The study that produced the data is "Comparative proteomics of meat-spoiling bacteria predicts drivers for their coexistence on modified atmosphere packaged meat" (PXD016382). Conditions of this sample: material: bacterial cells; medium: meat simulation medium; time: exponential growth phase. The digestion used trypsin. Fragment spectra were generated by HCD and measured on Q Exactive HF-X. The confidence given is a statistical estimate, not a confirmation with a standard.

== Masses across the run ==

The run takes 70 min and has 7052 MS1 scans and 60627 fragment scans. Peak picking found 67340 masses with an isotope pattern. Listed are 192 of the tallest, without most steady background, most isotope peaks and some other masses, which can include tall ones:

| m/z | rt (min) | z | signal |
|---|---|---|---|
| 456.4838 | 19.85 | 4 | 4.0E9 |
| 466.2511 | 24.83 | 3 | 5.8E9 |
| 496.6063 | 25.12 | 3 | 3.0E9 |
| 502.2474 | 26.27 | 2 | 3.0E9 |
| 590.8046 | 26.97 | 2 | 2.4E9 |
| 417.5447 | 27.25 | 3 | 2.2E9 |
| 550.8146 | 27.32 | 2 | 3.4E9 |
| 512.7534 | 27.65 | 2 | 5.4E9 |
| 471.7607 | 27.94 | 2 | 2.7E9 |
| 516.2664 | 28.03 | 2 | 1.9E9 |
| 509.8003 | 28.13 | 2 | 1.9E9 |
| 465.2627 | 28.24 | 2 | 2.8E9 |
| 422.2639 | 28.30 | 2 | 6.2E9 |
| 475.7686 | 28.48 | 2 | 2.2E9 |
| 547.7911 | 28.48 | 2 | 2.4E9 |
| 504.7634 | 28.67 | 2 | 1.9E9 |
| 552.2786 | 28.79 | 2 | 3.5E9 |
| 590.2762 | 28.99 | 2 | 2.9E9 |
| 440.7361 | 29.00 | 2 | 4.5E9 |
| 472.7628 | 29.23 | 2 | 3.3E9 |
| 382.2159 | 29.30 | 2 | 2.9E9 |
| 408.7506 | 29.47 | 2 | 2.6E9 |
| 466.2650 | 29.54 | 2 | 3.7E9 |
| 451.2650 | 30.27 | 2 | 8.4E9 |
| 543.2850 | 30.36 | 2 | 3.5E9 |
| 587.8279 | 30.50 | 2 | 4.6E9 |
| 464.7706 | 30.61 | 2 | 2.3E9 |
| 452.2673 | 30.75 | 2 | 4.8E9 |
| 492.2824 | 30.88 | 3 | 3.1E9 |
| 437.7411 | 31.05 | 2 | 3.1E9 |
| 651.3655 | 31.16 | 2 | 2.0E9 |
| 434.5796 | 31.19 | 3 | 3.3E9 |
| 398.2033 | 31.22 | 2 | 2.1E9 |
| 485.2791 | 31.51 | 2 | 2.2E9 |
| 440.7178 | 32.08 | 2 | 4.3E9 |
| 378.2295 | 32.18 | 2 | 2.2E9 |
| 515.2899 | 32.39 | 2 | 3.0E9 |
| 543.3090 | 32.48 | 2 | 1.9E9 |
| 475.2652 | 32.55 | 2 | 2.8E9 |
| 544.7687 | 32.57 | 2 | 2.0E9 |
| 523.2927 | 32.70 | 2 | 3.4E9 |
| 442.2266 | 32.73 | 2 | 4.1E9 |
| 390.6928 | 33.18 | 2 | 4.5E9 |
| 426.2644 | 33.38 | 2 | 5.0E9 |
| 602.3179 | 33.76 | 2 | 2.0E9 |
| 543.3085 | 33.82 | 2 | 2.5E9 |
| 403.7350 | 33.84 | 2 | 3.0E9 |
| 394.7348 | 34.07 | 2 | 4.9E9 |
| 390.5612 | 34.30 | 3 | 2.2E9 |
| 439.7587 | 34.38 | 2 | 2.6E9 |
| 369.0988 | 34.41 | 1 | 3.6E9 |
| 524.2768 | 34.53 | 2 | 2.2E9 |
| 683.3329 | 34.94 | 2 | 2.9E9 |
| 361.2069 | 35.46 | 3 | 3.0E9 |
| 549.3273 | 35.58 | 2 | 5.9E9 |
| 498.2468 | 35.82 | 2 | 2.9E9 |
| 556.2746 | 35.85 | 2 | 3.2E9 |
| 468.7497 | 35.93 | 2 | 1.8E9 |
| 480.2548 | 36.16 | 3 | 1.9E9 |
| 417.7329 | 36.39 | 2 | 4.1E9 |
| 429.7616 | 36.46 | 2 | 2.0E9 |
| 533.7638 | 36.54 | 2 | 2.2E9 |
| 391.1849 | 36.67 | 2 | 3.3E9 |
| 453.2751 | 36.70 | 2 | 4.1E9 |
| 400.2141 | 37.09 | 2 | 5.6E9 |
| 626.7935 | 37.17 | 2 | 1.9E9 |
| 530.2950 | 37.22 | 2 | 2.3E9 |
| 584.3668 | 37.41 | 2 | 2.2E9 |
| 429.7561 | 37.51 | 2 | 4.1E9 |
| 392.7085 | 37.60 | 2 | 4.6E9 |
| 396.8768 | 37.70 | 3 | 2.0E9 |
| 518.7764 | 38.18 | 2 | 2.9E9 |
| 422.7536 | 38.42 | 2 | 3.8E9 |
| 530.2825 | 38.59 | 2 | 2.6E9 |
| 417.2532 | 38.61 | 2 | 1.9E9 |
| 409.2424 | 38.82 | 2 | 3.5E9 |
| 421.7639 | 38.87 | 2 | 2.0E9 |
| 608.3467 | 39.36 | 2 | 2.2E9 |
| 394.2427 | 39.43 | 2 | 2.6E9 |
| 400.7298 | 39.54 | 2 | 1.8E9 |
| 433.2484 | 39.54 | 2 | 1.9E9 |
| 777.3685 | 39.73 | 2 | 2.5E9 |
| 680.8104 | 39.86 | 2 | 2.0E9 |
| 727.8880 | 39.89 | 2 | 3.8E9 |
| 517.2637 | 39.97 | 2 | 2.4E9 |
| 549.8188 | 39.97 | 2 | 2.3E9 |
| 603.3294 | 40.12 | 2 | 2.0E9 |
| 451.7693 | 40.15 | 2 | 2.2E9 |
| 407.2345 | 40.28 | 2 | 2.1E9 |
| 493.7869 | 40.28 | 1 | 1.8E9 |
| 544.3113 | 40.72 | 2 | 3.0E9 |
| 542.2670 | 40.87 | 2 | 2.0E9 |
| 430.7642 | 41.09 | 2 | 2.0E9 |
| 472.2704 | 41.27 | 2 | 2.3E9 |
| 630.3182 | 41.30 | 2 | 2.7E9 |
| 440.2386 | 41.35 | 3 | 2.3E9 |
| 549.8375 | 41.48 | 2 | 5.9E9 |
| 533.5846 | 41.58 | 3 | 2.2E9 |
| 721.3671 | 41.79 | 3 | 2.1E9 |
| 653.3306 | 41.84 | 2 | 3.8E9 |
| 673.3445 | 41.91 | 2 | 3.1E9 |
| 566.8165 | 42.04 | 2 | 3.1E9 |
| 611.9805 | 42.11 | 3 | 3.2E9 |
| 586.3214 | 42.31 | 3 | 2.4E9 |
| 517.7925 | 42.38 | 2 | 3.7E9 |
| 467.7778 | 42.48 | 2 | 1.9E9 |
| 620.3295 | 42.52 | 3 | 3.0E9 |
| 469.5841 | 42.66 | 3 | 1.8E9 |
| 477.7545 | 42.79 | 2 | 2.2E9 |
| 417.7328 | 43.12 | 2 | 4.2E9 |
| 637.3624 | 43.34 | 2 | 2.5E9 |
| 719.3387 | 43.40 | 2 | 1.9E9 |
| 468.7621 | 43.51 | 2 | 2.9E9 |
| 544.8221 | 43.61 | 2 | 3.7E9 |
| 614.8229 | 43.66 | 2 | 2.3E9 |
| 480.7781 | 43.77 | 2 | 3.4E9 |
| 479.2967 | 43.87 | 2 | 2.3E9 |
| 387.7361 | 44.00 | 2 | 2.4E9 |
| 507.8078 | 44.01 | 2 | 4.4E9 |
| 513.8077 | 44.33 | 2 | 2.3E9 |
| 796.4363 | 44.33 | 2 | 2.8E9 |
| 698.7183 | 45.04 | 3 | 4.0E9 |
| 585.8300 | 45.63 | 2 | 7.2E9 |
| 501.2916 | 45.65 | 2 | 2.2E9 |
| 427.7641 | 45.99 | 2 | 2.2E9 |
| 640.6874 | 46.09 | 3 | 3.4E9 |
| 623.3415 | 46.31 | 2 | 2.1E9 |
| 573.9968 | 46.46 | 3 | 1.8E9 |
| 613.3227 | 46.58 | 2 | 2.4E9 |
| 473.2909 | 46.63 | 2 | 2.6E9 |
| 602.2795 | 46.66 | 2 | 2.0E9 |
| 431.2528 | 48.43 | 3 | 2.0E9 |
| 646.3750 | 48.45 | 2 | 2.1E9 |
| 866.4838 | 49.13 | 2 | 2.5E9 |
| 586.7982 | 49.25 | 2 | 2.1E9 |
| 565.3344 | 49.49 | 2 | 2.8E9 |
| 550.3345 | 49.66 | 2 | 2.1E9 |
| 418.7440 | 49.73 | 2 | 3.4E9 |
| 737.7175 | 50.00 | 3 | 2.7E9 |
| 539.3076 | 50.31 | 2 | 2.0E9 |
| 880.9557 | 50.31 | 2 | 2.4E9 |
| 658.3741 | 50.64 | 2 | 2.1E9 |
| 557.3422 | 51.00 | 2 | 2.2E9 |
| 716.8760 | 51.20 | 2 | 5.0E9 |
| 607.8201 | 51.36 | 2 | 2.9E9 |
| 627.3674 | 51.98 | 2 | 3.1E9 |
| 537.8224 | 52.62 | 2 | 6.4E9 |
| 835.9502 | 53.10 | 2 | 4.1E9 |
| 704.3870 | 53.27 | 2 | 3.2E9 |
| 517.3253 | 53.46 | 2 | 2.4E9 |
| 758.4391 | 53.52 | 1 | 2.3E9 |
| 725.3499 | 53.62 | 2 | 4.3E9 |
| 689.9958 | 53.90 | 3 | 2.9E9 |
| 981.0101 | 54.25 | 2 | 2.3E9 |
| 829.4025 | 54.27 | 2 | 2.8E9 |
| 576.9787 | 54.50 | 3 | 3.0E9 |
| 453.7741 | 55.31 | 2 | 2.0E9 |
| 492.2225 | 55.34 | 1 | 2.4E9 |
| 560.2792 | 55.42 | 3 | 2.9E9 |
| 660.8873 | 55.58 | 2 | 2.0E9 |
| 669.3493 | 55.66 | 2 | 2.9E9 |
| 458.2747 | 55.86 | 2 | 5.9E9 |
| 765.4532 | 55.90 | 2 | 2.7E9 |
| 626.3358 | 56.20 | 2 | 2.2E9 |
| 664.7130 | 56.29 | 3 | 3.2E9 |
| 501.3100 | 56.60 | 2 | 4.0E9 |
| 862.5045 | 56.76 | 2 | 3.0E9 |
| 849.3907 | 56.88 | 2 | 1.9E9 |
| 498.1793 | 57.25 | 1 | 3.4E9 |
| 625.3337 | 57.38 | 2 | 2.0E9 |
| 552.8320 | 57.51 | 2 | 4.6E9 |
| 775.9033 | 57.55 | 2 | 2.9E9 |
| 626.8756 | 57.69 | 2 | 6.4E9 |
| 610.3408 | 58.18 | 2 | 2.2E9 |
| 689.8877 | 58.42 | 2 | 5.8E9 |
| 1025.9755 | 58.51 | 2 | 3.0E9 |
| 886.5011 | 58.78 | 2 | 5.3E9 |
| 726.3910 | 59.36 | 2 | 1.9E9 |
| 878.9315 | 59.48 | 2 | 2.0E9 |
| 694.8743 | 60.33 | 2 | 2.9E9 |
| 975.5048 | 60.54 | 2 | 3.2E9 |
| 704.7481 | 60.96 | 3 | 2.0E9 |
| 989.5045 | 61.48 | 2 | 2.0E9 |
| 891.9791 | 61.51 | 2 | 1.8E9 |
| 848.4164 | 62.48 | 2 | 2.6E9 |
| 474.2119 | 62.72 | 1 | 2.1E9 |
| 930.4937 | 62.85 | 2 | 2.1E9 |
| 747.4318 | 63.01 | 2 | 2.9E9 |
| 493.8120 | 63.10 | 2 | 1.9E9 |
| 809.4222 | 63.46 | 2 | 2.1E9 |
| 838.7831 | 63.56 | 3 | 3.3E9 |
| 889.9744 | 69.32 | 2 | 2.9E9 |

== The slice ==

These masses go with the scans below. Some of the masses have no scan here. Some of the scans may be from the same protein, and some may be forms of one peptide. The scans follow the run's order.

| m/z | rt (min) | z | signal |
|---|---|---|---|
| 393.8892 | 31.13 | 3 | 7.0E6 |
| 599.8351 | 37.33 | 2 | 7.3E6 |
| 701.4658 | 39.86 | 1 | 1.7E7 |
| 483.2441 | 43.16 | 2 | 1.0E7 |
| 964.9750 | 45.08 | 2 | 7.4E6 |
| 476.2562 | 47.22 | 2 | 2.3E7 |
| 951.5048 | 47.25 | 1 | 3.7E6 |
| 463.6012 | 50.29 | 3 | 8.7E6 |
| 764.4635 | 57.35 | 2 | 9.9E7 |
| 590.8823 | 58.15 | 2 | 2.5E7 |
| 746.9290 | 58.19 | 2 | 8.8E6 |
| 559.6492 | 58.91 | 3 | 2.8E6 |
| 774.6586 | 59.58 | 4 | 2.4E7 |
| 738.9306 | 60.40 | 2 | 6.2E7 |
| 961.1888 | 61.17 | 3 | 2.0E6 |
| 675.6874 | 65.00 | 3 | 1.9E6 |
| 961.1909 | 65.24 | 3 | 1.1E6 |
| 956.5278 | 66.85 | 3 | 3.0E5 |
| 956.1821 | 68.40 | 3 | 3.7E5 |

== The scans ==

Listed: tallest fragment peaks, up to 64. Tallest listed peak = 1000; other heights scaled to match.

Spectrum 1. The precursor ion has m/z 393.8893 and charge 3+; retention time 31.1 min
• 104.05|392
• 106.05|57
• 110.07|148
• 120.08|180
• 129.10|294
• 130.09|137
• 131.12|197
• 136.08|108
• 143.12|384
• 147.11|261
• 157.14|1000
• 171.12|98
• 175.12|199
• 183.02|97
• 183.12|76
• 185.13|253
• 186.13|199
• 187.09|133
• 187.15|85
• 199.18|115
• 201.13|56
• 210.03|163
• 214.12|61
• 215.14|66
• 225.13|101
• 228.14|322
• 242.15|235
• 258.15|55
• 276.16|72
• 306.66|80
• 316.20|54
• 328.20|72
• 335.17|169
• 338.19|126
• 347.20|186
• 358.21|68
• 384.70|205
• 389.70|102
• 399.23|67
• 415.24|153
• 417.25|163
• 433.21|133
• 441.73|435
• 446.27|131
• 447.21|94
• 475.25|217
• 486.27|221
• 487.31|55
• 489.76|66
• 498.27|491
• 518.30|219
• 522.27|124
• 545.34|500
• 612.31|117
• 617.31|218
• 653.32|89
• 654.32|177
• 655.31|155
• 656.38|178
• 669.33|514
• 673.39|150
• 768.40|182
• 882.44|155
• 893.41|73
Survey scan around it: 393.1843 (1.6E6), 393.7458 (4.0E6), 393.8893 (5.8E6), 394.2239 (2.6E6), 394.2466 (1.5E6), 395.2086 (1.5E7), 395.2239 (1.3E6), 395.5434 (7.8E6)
Putative peptide: ALINVGHHYR, 0.99
Source protein: Dihydrolipoyl dehydrogenase (lpdA, A0AB35G0N3)
What each peak is:
110.07 → H immonium
136.08 → Y immonium
157.14 → a(2)
175.12 → y(1)
185.13 → b(2)
306.66 → y(4)++
335.17 → y(5)++
338.19 → y(2)
384.70 → y(6)++
433.21 → y(7)-NH3++
441.73 → y(7)++
475.25 → y(3)
489.76 → y(8)-NH3++
498.27 → y(8)++
612.31 → y(4)
669.33 → y(5)
768.40 → y(6)
882.44 → y(7)
Probable second peptide in the scan: GLMAGPGGK (2+, m/z 394.22): y(1) 147.11, b(2) 171.12, y(4) 358.21, y(5) 415.24, y(6) 486.27, y(7) 617.31

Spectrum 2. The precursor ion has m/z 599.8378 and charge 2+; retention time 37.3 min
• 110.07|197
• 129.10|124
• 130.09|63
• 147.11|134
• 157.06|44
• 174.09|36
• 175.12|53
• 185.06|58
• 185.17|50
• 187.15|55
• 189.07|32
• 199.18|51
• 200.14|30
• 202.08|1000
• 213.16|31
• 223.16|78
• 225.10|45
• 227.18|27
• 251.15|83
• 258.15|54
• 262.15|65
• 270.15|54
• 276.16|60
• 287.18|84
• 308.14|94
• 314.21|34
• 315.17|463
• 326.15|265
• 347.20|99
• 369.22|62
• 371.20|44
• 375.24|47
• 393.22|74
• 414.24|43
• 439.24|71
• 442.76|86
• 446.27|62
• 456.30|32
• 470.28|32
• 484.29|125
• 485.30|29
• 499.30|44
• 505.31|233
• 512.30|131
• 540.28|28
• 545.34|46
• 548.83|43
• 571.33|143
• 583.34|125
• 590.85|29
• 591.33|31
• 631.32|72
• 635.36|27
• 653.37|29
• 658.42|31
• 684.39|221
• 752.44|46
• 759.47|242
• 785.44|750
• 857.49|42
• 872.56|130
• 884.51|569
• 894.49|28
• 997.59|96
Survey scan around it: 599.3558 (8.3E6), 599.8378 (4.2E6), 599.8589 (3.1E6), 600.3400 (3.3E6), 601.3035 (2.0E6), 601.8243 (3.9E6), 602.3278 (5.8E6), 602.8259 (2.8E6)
Putative peptide: SNIVTTAHISR, 0.99
Source protein: TetR/AcrR family transcriptional regulator (KII88_06100, A0AB35G0H9)
What each peak is:
110.07 → H immonium
174.09 → a(2)
175.12 → y(1)
185.06 → b(2)-NH3
185.17 → internal-IV-CO
202.08 → b(2)
213.16 → internal-IV
223.16 → internal-HI-CO
251.15 → internal-HI
262.15 → y(2)
287.18 → a(3)
314.21 → internal-IVT
315.17 → b(3)
375.24 → y(3)
393.22 → y(7)++
414.24 → b(4)
442.76 → y(8)++
499.30 → y(9)++
512.30 → y(4)
583.34 → y(5)
684.39 → y(6)
785.44 → y(7)
884.51 → y(8)
997.59 → y(9)

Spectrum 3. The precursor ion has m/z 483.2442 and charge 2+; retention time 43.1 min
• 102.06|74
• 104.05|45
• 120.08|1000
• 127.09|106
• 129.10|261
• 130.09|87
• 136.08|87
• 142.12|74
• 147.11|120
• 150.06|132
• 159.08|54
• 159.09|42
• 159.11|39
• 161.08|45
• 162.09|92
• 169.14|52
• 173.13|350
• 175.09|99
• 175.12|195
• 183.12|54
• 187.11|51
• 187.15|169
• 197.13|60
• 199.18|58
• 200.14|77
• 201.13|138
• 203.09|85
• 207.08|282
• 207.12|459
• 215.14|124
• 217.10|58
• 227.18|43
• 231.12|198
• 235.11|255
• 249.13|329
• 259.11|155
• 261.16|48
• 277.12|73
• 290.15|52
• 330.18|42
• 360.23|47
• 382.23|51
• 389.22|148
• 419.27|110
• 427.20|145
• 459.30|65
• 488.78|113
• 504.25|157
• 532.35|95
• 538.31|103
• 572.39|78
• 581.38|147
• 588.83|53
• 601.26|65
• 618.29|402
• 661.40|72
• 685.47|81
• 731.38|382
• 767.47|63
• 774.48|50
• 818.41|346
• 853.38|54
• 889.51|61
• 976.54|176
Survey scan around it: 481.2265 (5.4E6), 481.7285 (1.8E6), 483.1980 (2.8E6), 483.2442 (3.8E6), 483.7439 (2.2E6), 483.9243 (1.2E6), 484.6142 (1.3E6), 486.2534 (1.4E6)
Putative peptide: FSLNDVDR, 0.99
Source protein: MerR family transcriptional regulator (KII88_01015, A0AB35FWP3)
What each peak is:
120.08 → F immonium
173.13 → internal-SL-CO
175.12 → y(1)
183.12 → internal-SL-H2O
201.13 → internal-SL
207.12 → a(2)
217.10 → b(2)-H2O
235.11 → b(2)
290.15 → y(2)
330.18 → b(3)-H2O
389.22 → y(3)
504.25 → y(4)
601.26 → y(5)-NH3
618.29 → y(5)
731.38 → y(6)
818.41 → y(7)

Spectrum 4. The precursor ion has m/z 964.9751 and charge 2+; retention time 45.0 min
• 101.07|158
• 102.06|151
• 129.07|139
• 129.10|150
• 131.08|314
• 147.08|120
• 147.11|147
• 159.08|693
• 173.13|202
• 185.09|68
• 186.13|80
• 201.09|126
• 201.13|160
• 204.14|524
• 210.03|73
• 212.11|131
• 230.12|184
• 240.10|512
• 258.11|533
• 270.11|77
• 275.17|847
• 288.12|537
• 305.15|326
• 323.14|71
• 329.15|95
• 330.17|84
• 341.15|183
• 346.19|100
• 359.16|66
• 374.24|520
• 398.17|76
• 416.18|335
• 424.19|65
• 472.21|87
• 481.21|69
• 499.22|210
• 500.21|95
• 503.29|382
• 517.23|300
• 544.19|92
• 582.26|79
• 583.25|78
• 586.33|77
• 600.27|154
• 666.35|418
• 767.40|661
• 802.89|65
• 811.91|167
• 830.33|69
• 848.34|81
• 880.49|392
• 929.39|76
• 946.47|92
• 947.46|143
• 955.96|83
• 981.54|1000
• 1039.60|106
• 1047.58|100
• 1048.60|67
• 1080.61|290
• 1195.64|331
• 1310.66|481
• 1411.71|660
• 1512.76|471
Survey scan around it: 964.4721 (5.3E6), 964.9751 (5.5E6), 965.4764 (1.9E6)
Putative peptide: SAEQTTDDVTLTYEVAGK with an M+1 precursor, 0.99
Source protein: Dihydrolipoyl dehydrogenase (lpdA, A0AB35G0N3)
What each peak is:
101.07 → Q immonium
102.06 → E immonium
129.07 → internal-AG
129.10 → y(1)-H2O
131.08 → a(2)
147.11 → y(1)
159.08 → b(2)
173.13 → internal-VT-CO
186.13 → y(2)-H2O
201.09 → internal-AE
201.13 → internal-VT
204.14 → y(2)
212.11 → internal-QT-H2O
230.12 → internal-QT
240.10 → internal-EQ-H2O
258.11 → internal-EQ
270.11 → b(3)-H2O
275.17 → y(3)
288.12 → b(3)
329.15 → internal-AEQ
341.15 → internal-EQT-H2O
359.16 → internal-EQT
374.24 → y(4)
398.17 → b(4)-H2O
416.18 → b(4)
499.22 → b(5)-H2O
500.21 → b(5)-NH3
503.29 → y(5)
517.23 → b(5)
600.27 → b(6)-H2O
666.35 → y(6)
767.40 → y(7)
811.91 → y(15)-H2O++
830.33 → b(8)-H2O
848.34 → b(8)
880.49 → y(8)
929.39 → b(9)-H2O
955.96 → precursor-NH3++
981.54 → y(9)
1080.61 → y(10)
1195.64 → y(11)
1310.66 → y(12)
1411.71 → y(13)
1512.76 → y(14)

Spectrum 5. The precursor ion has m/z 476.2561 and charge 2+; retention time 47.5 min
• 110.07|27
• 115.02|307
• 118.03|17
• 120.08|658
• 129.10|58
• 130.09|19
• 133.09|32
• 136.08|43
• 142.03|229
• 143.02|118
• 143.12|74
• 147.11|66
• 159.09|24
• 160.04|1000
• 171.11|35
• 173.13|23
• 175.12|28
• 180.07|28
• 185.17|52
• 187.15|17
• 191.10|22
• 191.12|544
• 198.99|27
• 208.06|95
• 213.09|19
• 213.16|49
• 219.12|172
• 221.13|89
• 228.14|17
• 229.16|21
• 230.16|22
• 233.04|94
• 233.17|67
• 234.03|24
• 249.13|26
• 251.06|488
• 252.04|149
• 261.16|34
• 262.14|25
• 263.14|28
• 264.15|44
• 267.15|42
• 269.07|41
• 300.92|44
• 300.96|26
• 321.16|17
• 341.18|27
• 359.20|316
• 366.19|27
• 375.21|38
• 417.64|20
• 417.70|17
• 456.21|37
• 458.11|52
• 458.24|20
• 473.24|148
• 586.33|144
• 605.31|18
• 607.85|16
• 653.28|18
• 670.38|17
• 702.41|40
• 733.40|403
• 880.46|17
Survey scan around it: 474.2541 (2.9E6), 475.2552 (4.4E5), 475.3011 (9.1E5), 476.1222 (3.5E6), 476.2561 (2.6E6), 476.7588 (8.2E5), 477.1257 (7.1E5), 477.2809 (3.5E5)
Putative peptide: AFFLNPDK, 0.99
Source protein: TetR/AcrR family transcriptional regulator (KII88_06100, A0AB35G0H9)
What each peak is:
120.08 → F immonium
129.10 → y(1)-H2O
130.09 → y(1)-NH3
147.11 → y(1)
191.12 → a(2)
213.09 → internal-PD
219.12 → b(2)
228.14 → internal-LN
233.17 → internal-FL-CO
261.16 → internal-FL
262.14 → y(2)
341.18 → y(3)-H2O
359.20 → y(3)
366.19 → b(3)
375.21 → internal-FLN
456.21 → y(4)-NH3
473.24 → y(4)
586.33 → y(5)
733.40 → y(6)
880.46 → y(7)

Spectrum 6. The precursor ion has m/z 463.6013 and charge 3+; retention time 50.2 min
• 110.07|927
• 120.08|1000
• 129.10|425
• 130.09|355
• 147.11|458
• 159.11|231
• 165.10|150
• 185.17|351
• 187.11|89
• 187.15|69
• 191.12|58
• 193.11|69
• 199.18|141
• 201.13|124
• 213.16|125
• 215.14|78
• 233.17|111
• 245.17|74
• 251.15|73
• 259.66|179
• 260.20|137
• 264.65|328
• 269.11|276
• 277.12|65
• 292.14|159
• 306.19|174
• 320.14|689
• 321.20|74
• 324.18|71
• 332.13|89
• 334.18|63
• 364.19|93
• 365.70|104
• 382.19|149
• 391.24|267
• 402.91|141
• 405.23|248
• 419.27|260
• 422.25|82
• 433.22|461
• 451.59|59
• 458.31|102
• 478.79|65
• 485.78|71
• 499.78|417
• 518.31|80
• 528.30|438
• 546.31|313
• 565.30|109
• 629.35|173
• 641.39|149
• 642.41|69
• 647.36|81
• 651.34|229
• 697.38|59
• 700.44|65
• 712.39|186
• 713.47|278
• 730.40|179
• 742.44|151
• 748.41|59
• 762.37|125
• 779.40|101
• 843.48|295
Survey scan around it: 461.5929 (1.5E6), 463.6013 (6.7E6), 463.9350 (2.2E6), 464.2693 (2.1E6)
Putative peptide: (pyro)-QAHIITTLHMLK, 0.99
Source protein: TetR/AcrR family transcriptional regulator (KII88_06100, A0AB35G0H9)
What each peak is:
110.07 → H immonium
129.10 → y(1)-H2O
130.09 → y(1)-NH3
147.11 → y(1)
187.15 → internal-IT-CO
215.14 → internal-IT
251.15 → internal-HI
260.20 → y(2)
264.65 → y(4)++
269.11 → internal-HM
292.14 → a(3)
320.14 → b(3)
321.20 → y(5)++
324.18 → b(6)++
365.70 → b(7)-H2O++
382.19 → internal-LHM
391.24 → y(3)
402.91 → y(10)+++
405.23 → a(4)
422.25 → y(7)++
433.22 → b(4)
478.79 → y(8)++
499.78 → b(9)++
518.31 → a(5)
528.30 → y(4)
546.31 → b(5)
565.30 → b(10)++
629.35 → b(6)-H2O
641.39 → y(5)
647.36 → b(6)
730.40 → b(7)-H2O
742.44 → y(6)
748.41 → b(7)
843.48 → y(7)

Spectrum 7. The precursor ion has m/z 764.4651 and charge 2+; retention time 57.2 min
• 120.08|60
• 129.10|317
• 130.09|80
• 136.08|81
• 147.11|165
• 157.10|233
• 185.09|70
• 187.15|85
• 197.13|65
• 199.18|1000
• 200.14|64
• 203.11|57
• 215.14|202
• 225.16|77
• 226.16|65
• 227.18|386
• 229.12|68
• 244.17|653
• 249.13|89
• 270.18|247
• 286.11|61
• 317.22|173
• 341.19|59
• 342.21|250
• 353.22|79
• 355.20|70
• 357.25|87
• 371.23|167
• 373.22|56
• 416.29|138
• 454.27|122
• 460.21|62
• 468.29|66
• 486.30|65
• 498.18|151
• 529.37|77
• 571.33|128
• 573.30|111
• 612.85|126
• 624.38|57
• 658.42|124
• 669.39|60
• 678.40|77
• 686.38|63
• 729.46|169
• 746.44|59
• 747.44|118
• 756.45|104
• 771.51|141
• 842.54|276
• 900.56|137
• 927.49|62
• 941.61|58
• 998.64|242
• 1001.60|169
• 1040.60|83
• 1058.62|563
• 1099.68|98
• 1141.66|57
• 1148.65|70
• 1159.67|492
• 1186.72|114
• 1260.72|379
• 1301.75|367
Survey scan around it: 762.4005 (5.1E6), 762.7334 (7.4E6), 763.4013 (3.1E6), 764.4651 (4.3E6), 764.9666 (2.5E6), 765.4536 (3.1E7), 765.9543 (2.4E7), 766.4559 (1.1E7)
Putative peptide: IIDSTGVLSLTAIPK, 0.99
Source protein: Dihydrolipoyl dehydrogenase (lpdA, A0AB35G0N3)
What each peak is:
129.10 → y(1)-H2O
130.09 → y(1)-NH3
147.11 → y(1)
199.18 → a(2)
226.16 → y(2)-H2O
227.18 → b(2)
244.17 → y(2)
342.21 → b(3)
357.25 → y(3)
373.22 → internal-SLTA
686.38 → b(7)
729.46 → y(7)
842.54 → y(8)
941.61 → y(9)
998.64 → y(10)
1099.68 → y(11)
1186.72 → y(12)
1301.75 → y(13)
Probable second peptide in the scan: GVLTTGTEIEIVGLK (2+, m/z 765.45): b(2) 157.10, b(3) 270.18, y(3) 317.22, b(4) 371.23, y(4) 416.29, y(6) 658.42, y(7) 771.51, y(8) 900.56, y(9) 1001.60, y(10) 1058.62, y(11) 1159.67, y(12) 1260.72

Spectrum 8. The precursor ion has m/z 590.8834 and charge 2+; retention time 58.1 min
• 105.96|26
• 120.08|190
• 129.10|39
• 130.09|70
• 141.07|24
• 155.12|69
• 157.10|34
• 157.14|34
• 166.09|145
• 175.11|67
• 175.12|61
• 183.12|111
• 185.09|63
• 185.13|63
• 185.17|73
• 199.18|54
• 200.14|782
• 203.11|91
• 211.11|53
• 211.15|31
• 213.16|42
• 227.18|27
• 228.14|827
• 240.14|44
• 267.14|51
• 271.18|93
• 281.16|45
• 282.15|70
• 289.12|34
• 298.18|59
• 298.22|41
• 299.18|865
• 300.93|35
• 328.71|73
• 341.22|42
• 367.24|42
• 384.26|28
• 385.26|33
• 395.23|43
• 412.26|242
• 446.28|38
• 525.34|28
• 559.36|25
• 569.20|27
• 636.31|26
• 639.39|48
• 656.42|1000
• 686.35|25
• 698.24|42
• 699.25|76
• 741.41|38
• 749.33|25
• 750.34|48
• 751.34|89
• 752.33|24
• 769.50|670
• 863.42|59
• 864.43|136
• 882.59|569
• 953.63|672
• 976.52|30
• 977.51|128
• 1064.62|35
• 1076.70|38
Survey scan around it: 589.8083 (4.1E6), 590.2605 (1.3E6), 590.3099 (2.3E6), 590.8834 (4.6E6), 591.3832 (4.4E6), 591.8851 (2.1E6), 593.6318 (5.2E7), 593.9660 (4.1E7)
Putative peptide: NLAILPIGTIR, 0.98
Source protein: MerR family transcriptional regulator (KII88_01015, A0AB35FWP3)
What each peak is:
157.14 → internal-LA-CO
175.12 → y(1)
185.13 → internal-LA
199.18 → internal-IL-CO
200.14 → a(2)
211.11 → b(2)-NH3
211.15 → internal-LP
227.18 → internal-IL
228.14 → b(2)
271.18 → a(3)
281.16 → b(3)-H2O
282.15 → b(3)-NH3
298.22 → internal-LAI
299.18 → b(3)
328.71 → y(6)++
384.26 → a(4)
385.26 → y(7)++
395.23 → b(4)-NH3
412.26 → b(4)
446.28 → y(4)
525.34 → b(5)
559.36 → y(5)
639.39 → y(6)-NH3
656.42 → y(6)
769.50 → y(7)
882.59 → y(8)
953.63 → y(9)

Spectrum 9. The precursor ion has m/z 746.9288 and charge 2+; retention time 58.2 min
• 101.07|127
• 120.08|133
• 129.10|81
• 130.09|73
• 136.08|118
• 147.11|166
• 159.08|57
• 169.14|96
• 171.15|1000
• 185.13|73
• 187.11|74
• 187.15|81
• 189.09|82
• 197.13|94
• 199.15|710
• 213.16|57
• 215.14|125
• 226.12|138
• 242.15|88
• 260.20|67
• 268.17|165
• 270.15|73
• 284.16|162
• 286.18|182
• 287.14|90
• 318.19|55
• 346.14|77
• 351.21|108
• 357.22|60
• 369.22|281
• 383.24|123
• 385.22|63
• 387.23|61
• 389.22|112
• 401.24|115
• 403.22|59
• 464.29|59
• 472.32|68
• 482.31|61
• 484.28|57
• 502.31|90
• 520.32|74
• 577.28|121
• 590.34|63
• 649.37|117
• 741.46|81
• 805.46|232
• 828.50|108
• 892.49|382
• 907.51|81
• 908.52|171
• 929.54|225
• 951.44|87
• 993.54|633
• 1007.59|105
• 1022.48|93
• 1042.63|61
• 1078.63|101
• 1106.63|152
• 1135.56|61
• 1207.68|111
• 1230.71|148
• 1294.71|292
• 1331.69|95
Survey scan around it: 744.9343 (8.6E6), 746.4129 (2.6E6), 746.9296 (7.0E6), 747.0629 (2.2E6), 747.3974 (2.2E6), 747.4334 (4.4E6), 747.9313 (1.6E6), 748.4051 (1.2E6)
Putative peptide: VVSTLTSGVEM(ox)LLK, 0.99
Source protein: Dihydrolipoyl dehydrogenase (lpdA, A0AB35G0N3)
What each peak is:
129.10 → y(1)-H2O
130.09 → y(1)-NH3
147.11 → y(1)
171.15 → a(2)
187.11 → internal-VS
187.15 → internal-TL-CO
189.09 → internal-ST
197.13 → internal-TL-H2O
199.15 → b(2)
215.14 → internal-TL
260.20 → y(2)
268.17 → b(3)-H2O
286.18 → b(3)
369.22 → b(4)-H2O
387.23 → b(4)
401.24 → internal-VSTL
403.22 → internal-STLT
502.31 → y(4)-H2O
520.32 → y(4)
649.37 → y(5)
741.46 → y(7)-CH4SO
805.46 → y(7)
828.50 → y(8)-CH4SO
892.49 → y(8)
929.54 → y(9)-CH4SO
993.54 → y(9)
1042.63 → y(10)-CH4SO
1106.63 → y(10)
1207.68 → y(11)
1230.71 → y(12)-CH4SO
1294.71 → y(12)

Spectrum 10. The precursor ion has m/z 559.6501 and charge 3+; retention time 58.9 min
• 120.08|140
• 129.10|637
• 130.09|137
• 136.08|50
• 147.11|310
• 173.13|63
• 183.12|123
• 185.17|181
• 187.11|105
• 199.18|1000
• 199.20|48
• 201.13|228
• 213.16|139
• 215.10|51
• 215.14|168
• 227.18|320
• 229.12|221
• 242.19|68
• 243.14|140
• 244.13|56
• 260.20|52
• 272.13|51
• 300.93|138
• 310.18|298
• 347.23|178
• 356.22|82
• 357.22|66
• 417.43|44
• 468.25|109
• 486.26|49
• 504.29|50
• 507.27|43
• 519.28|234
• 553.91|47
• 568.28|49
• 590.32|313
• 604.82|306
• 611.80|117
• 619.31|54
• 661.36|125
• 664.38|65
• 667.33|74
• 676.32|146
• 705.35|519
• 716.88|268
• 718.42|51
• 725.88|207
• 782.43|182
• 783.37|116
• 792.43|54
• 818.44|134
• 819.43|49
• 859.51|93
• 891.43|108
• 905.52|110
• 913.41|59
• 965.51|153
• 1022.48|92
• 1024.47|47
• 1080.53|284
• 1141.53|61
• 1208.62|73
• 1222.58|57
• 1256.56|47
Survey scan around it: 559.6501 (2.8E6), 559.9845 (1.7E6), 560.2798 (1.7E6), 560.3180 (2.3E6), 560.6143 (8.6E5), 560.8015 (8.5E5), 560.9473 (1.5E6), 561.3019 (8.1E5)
Putative peptide: LLEIKDFLDAGDSIK, 0.99
Source protein: MerR family transcriptional regulator (KII88_01015, A0AB35FWP3)
What each peak is:
120.08 → F immonium
129.10 → y(1)-H2O
130.09 → y(1)-NH3
147.11 → y(1)
173.13 → internal-SI-CO
183.12 → internal-SI-H2O
199.18 → a(2)
201.13 → internal-SI
215.14 → internal-LE-CO
227.18 → b(2)
229.12 → internal-LD
242.19 → y(2)-H2O
243.14 → internal-LE
244.13 → internal-KD
260.20 → y(2)
347.23 → y(3)
356.22 → b(3)
357.22 → internal-IKD
486.26 → internal-EIKD
504.29 → internal-IKDF
519.28 → y(5)
590.32 → y(6)
604.82 → y(11)++
661.36 → y(12)++
705.35 → y(7)
716.88 → y(13)-H2O++
725.88 → y(13)++
782.43 → y(14)++
818.44 → y(8)
965.51 → y(9)
1080.53 → y(10)
1208.62 → y(11)

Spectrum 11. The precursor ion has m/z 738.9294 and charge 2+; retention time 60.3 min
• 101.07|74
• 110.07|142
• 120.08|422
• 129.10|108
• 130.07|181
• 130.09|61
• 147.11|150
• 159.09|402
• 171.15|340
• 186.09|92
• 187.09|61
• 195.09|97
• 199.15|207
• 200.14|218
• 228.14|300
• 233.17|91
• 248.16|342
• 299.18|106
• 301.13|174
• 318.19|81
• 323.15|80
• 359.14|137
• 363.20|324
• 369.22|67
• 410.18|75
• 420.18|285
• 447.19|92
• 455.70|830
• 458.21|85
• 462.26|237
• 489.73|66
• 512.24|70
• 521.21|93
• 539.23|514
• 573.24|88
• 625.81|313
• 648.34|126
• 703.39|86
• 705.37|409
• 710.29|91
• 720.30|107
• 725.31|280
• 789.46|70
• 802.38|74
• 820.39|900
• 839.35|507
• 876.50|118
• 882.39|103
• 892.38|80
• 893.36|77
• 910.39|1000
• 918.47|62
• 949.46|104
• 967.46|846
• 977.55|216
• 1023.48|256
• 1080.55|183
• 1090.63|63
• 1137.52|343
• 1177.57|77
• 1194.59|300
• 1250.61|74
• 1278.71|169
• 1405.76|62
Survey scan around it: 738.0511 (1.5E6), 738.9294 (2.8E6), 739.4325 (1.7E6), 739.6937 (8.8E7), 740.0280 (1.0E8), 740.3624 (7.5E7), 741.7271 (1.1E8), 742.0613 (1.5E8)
Relative to scan 9, this peptide measures about 16.00 Da lighter. Shared peaks include scan 9's b(2) and y(1). Shifted by that mass: scan 9's y(7) to 789.46, y(8) to 876.50, y(9) to 977.55, y(10) to 1090.63, y(12) to 1278.71.
Putative peptide: VVSTLTSGVEMLLK, 0.90
Source protein: Dihydrolipoyl dehydrogenase (lpdA, A0AB35G0N3)
What each peak is:
129.10 → y(1)-H2O
130.09 → y(1)-NH3
147.11 → y(1)
171.15 → a(2)
199.15 → b(2)
369.22 → b(4)-H2O
789.46 → y(7)
876.50 → y(8)
977.55 → y(9)
1090.63 → y(10)
1278.71 → y(12)

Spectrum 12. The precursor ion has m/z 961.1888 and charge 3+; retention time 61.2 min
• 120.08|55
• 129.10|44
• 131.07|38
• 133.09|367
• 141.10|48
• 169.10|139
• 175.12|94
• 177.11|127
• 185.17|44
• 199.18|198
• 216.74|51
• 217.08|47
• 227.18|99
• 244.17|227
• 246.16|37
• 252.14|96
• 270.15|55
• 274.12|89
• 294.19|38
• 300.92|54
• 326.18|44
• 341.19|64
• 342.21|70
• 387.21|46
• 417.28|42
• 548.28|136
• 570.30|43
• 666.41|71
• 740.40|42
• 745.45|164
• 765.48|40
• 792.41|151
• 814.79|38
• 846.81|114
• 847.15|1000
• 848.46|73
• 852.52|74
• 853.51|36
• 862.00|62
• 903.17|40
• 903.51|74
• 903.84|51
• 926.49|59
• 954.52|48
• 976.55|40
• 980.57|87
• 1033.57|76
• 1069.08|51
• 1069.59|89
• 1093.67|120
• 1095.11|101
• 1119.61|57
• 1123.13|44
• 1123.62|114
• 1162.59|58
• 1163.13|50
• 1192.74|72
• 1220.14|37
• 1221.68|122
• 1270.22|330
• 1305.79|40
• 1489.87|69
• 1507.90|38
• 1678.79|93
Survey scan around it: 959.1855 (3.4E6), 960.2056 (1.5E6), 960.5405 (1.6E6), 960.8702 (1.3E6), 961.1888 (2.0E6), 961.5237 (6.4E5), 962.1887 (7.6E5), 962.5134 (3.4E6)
Putative peptide: LLDTNSTADDISQW(ox)LVIQSVHQLIR, 0.85 or something unlisted, 0.15
Source protein: TetR/AcrR family transcriptional regulator (KII88_06100, A0AB35G0H9)
What each peak is:
175.12 → y(1)
199.18 → a(2)
227.18 → b(2)
342.21 → b(3)
666.41 → y(5)
745.45 → y(12)-H2O++
765.48 → y(6)
852.52 → y(7)
862.00 → y(14)++
980.57 → y(8)
1033.57 → y(17)++
1069.08 → y(18)++
1069.59 → y(18)++ isotope
1093.67 → y(9)
1119.61 → y(19)++
1163.13 → y(20)++
1192.74 → y(10)
1220.14 → y(21)++
1305.79 → y(11)
1489.87 → y(12)-H2O
1507.90 → y(12)

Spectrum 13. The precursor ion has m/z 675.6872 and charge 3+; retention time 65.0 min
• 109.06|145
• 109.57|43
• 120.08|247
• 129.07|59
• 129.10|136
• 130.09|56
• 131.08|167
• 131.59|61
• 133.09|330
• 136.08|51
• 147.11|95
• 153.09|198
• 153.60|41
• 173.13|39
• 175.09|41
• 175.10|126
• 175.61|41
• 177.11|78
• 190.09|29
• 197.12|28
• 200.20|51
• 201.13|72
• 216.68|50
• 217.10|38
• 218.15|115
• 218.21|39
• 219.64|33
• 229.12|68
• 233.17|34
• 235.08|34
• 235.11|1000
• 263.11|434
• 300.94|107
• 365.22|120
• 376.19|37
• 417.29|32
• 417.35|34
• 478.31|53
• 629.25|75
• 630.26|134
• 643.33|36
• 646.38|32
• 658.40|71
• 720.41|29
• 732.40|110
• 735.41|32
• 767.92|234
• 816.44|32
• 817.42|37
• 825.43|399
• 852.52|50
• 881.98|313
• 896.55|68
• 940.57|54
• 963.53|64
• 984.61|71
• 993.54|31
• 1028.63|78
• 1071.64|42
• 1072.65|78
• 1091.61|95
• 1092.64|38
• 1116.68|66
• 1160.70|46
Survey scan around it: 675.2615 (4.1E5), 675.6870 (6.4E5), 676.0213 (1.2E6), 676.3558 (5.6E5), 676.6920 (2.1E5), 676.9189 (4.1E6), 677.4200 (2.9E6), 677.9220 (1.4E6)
Putative peptide: DFLDAGDSIKDIQEIFAK, 0.99
Source protein: MerR family transcriptional regulator (KII88_01015, A0AB35FWP3)
What each peak is:
120.08 → F immonium
129.07 → internal-AG
129.10 → y(1)-H2O
130.09 → y(1)-NH3
147.11 → y(1)
201.13 → y(2)-NH3
218.15 → y(2)
229.12 → internal-LD
235.11 → a(2)
263.11 → b(2)
365.22 → y(3)
376.19 → b(3)
478.31 → y(4)
646.38 → y(11)++
732.40 → y(13)++
735.41 → y(6)
767.92 → y(14)++
825.43 → y(15)++
881.98 → y(16)++
963.53 → y(8)
1091.61 → y(9)

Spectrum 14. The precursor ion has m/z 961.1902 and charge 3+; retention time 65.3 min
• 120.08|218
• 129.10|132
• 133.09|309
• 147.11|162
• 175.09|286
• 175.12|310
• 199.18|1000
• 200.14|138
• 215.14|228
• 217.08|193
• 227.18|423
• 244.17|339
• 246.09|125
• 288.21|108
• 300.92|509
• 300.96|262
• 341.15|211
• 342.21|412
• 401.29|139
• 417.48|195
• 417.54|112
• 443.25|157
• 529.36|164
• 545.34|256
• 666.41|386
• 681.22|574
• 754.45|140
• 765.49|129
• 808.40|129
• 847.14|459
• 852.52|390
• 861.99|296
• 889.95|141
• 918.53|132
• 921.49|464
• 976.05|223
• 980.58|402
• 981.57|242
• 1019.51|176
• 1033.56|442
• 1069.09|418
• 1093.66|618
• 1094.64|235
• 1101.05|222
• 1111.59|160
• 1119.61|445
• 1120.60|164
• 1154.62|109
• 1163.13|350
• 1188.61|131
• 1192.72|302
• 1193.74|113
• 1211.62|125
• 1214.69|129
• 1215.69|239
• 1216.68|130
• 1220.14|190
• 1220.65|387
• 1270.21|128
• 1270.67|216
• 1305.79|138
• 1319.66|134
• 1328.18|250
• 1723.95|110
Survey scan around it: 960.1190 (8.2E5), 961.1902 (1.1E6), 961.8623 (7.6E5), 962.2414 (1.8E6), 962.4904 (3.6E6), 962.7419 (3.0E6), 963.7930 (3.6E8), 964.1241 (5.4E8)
The same precursor as scan 12, but 4 min later. Recurring here: scan 12's y(9), y(10), y(14)++, y(17)++, y(18)++, y(19)++, y(20)++ and y(21)++.
Putative peptide: LLDTNSTADDISQW(ox)LVIQSVHQLIR, 0.75 or something unlisted, 0.25
Source protein: TetR/AcrR family transcriptional regulator (KII88_06100, A0AB35G0H9), if the peptide is right
What each peak is:
175.12 → y(1)
199.18 → a(2)
217.08 → internal-DT
227.18 → b(2)
288.21 → y(2)
342.21 → b(3)
401.29 → y(3)
443.25 → b(4)
529.36 → y(4)
666.41 → y(5)
754.45 → y(12)++
765.49 → y(6)
852.52 → y(7)
861.99 → y(14)++
918.53 → y(15)++
976.05 → y(16)++
980.58 → y(8)
1033.56 → y(17)++
1069.09 → y(18)++
1093.66 → y(9)
1119.61 → y(19)++
1154.62 → y(20)-NH3++
1163.13 → y(20)++
1192.72 → y(10)
1211.62 → y(21)-NH3++
1220.14 → y(21)++
1220.65 → y(21)++ isotope
1270.67 → y(22)++
1319.66 → y(23)-NH3++
1328.18 → y(23)++

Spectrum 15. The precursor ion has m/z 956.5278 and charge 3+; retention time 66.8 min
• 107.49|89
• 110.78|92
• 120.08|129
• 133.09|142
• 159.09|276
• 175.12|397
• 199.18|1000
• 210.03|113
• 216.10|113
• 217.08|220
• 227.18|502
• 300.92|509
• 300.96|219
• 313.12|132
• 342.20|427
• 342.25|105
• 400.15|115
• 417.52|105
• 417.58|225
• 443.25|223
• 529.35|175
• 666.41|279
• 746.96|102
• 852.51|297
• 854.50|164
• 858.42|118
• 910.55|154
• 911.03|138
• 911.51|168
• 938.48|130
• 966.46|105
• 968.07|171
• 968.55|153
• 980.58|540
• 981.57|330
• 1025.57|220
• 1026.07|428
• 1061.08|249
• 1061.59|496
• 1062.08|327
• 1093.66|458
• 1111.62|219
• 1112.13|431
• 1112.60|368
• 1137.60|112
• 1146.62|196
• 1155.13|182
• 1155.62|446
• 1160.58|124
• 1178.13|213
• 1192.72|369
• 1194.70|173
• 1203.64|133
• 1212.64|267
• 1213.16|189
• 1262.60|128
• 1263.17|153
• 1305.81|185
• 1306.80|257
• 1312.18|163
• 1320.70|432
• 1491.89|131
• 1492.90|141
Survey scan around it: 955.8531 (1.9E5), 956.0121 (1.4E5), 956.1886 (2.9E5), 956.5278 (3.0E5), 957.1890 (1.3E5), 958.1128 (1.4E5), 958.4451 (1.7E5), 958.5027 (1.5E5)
Putative peptide: LLDTN(deam)STADDISQWLVIQSVHQLIR with an M+1 precursor, 0.35 or LLDTNSTADDISQ(deam)WLVIQSVHQLIR with an M+1 precursor, 0.30 or LLDTNSTADDISQWLVIQSVHQLIR with an M+2 precursor, 0.25
Source protein: TetR/AcrR family transcriptional regulator (KII88_06100, A0AB35G0H9)
What each peak is for the leading candidate:
159.09 → W immonium
175.12 → y(1)
199.18 → a(2)
216.10 → internal-SQ
217.08 → internal-DT
227.18 → b(2)
342.20 → b(3)
443.25 → b(4)
529.35 → y(4)
666.41 → y(5)
852.51 → y(7)
910.55 → y(15)++
968.07 → y(16)++
980.58 → y(8)
1025.57 → y(17)++
1026.07 → y(17)++ isotope
1061.08 → y(18)++
1093.66 → y(9)
1111.62 → y(19)++
1112.13 → y(19)++ isotope
1146.62 → y(20)-NH3++
1155.13 → y(20)++
1155.62 → y(20)++ isotope
1160.58 → b(21)-H2O++
1192.72 → y(10)
1203.64 → y(21)-H2O++
1212.64 → y(21)++
1263.17 → y(22)++
1305.81 → y(11)
1306.80 → y(11) isotope
1312.18 → y(23)-NH3++
1320.70 → y(23)++
1491.89 → y(12)
1492.90 → y(12) isotope

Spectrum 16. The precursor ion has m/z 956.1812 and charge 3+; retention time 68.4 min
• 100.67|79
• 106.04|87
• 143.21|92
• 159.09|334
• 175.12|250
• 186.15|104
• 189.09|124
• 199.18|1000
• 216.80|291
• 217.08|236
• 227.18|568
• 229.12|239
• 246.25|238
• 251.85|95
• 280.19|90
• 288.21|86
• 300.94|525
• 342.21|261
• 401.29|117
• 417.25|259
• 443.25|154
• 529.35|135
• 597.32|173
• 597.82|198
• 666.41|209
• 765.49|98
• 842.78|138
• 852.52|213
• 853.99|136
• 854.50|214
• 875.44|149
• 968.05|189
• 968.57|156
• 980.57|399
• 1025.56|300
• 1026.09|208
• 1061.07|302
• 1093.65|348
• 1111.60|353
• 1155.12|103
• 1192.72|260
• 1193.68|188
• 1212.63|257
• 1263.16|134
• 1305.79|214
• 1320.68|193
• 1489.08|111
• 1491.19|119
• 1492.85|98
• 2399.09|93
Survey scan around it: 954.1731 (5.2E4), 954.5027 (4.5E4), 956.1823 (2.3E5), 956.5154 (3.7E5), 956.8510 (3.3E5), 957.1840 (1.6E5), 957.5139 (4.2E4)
Compared with scan 12, this peptide measures about 15.02 Da lighter. The peaks in common include that scan's y(1), y(5), y(6), y(7), y(8), y(9), y(10) and y(11). Shifted by that mass, divided by the ion's charge: scan 12's y(21)++ to 1212.63.
Putative peptide: LLDTN(deam)STADDISQWLVIQSVHQLIR, 0.90
Source protein: TetR/AcrR family transcriptional regulator (KII88_06100, A0AB35G0H9)
What each peak is:
159.09 → W immonium
175.12 → y(1)
189.09 → internal-ST
199.18 → a(2)
217.08 → internal-DT
227.18 → b(2)
229.12 → internal-LD
288.21 → y(2)
342.21 → b(3)
401.29 → y(3)
443.25 → b(4)
529.35 → y(4)
666.41 → y(5)
765.49 → y(6)
852.52 → y(7)
853.99 → y(14)++
854.50 → y(14)++ isotope
968.05 → y(16)++
980.57 → y(8)
1025.56 → y(17)++
1061.07 → y(18)++
1093.65 → y(9)
1111.60 → y(19)++
1155.12 → y(20)++
1192.72 → y(10)
1212.63 → y(21)++
1263.16 → y(22)++
1305.79 → y(11)
1320.68 → y(23)++

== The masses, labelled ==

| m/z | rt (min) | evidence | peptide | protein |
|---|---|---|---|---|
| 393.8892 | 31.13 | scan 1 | ALINVGHHYR | lpdA |
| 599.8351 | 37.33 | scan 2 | SNIVTTAHISR | TetR/AcrR family transcriptional regulator (A0AB35G0H9) |
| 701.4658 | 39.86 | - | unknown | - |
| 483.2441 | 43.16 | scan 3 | FSLNDVDR | MerR family transcriptional regulator (A0AB35FWP3) |
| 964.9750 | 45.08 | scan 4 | SAEQTTDDVTLTYEVAGK with an M+1 precursor | lpdA |
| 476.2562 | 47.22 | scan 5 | AFFLNPDK | TetR/AcrR family transcriptional regulator (A0AB35G0H9) |
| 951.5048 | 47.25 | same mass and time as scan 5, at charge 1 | AFFLNPDK | TetR/AcrR family transcriptional regulator (A0AB35G0H9) |
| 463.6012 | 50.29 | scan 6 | (pyro)-QAHIITTLHMLK | TetR/AcrR family transcriptional regulator (A0AB35G0H9) |
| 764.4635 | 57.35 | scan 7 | IIDSTGVLSLTAIPK | lpdA |
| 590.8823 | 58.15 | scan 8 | NLAILPIGTIR | MerR family transcriptional regulator (A0AB35FWP3) |
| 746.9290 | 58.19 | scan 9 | VVSTLTSGVEM(ox)LLK | lpdA |
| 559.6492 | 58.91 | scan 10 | LLEIKDFLDAGDSIK | MerR family transcriptional regulator (A0AB35FWP3) |
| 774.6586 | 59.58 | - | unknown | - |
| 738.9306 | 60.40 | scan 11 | VVSTLTSGVEMLLK | lpdA |
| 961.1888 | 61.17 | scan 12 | LLDTNSTADDISQW(ox)LVIQSVHQLIR | TetR/AcrR family transcriptional regulator (A0AB35G0H9) |
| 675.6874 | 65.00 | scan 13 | DFLDAGDSIKDIQEIFAK | MerR family transcriptional regulator (A0AB35FWP3) |
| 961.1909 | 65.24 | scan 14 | LLDTNSTADDISQW(ox)LVIQSVHQLIR (uncertain) | TetR/AcrR family transcriptional regulator (A0AB35G0H9), if the peptide is right |
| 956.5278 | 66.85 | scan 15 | LLDTN(deam)STADDISQWLVIQSVHQLIR with an M+1 precursor (uncertain) | TetR/AcrR family transcriptional regulator (A0AB35G0H9) |
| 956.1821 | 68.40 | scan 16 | LLDTN(deam)STADDISQWLVIQSVHQLIR | TetR/AcrR family transcriptional regulator (A0AB35G0H9) |

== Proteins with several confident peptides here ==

- Scans 1, 4, 7, 9 and 11: 4 peptides of Dihydrolipoyl dehydrogenase (lpdA, A0AB35G0N3). These scans cover residues 57-66, 96-109, 164-178 and 243-260 of its 469 residues.
- Scans 2, 5, 6, 12, 15 and 16: 4 peptides of TetR/AcrR family transcriptional regulator (KII88_06100, A0AB35G0H9). These scans cover residues 36-46 and 125-169 of its 175 residues. Scan 14 may belong here too.
- Scans 3, 8, 10 and 13: 4 peptides of MerR family transcriptional regulator (KII88_01015, A0AB35FWP3). These scans cover residues 9-19 and 50-80 of its 111 residues.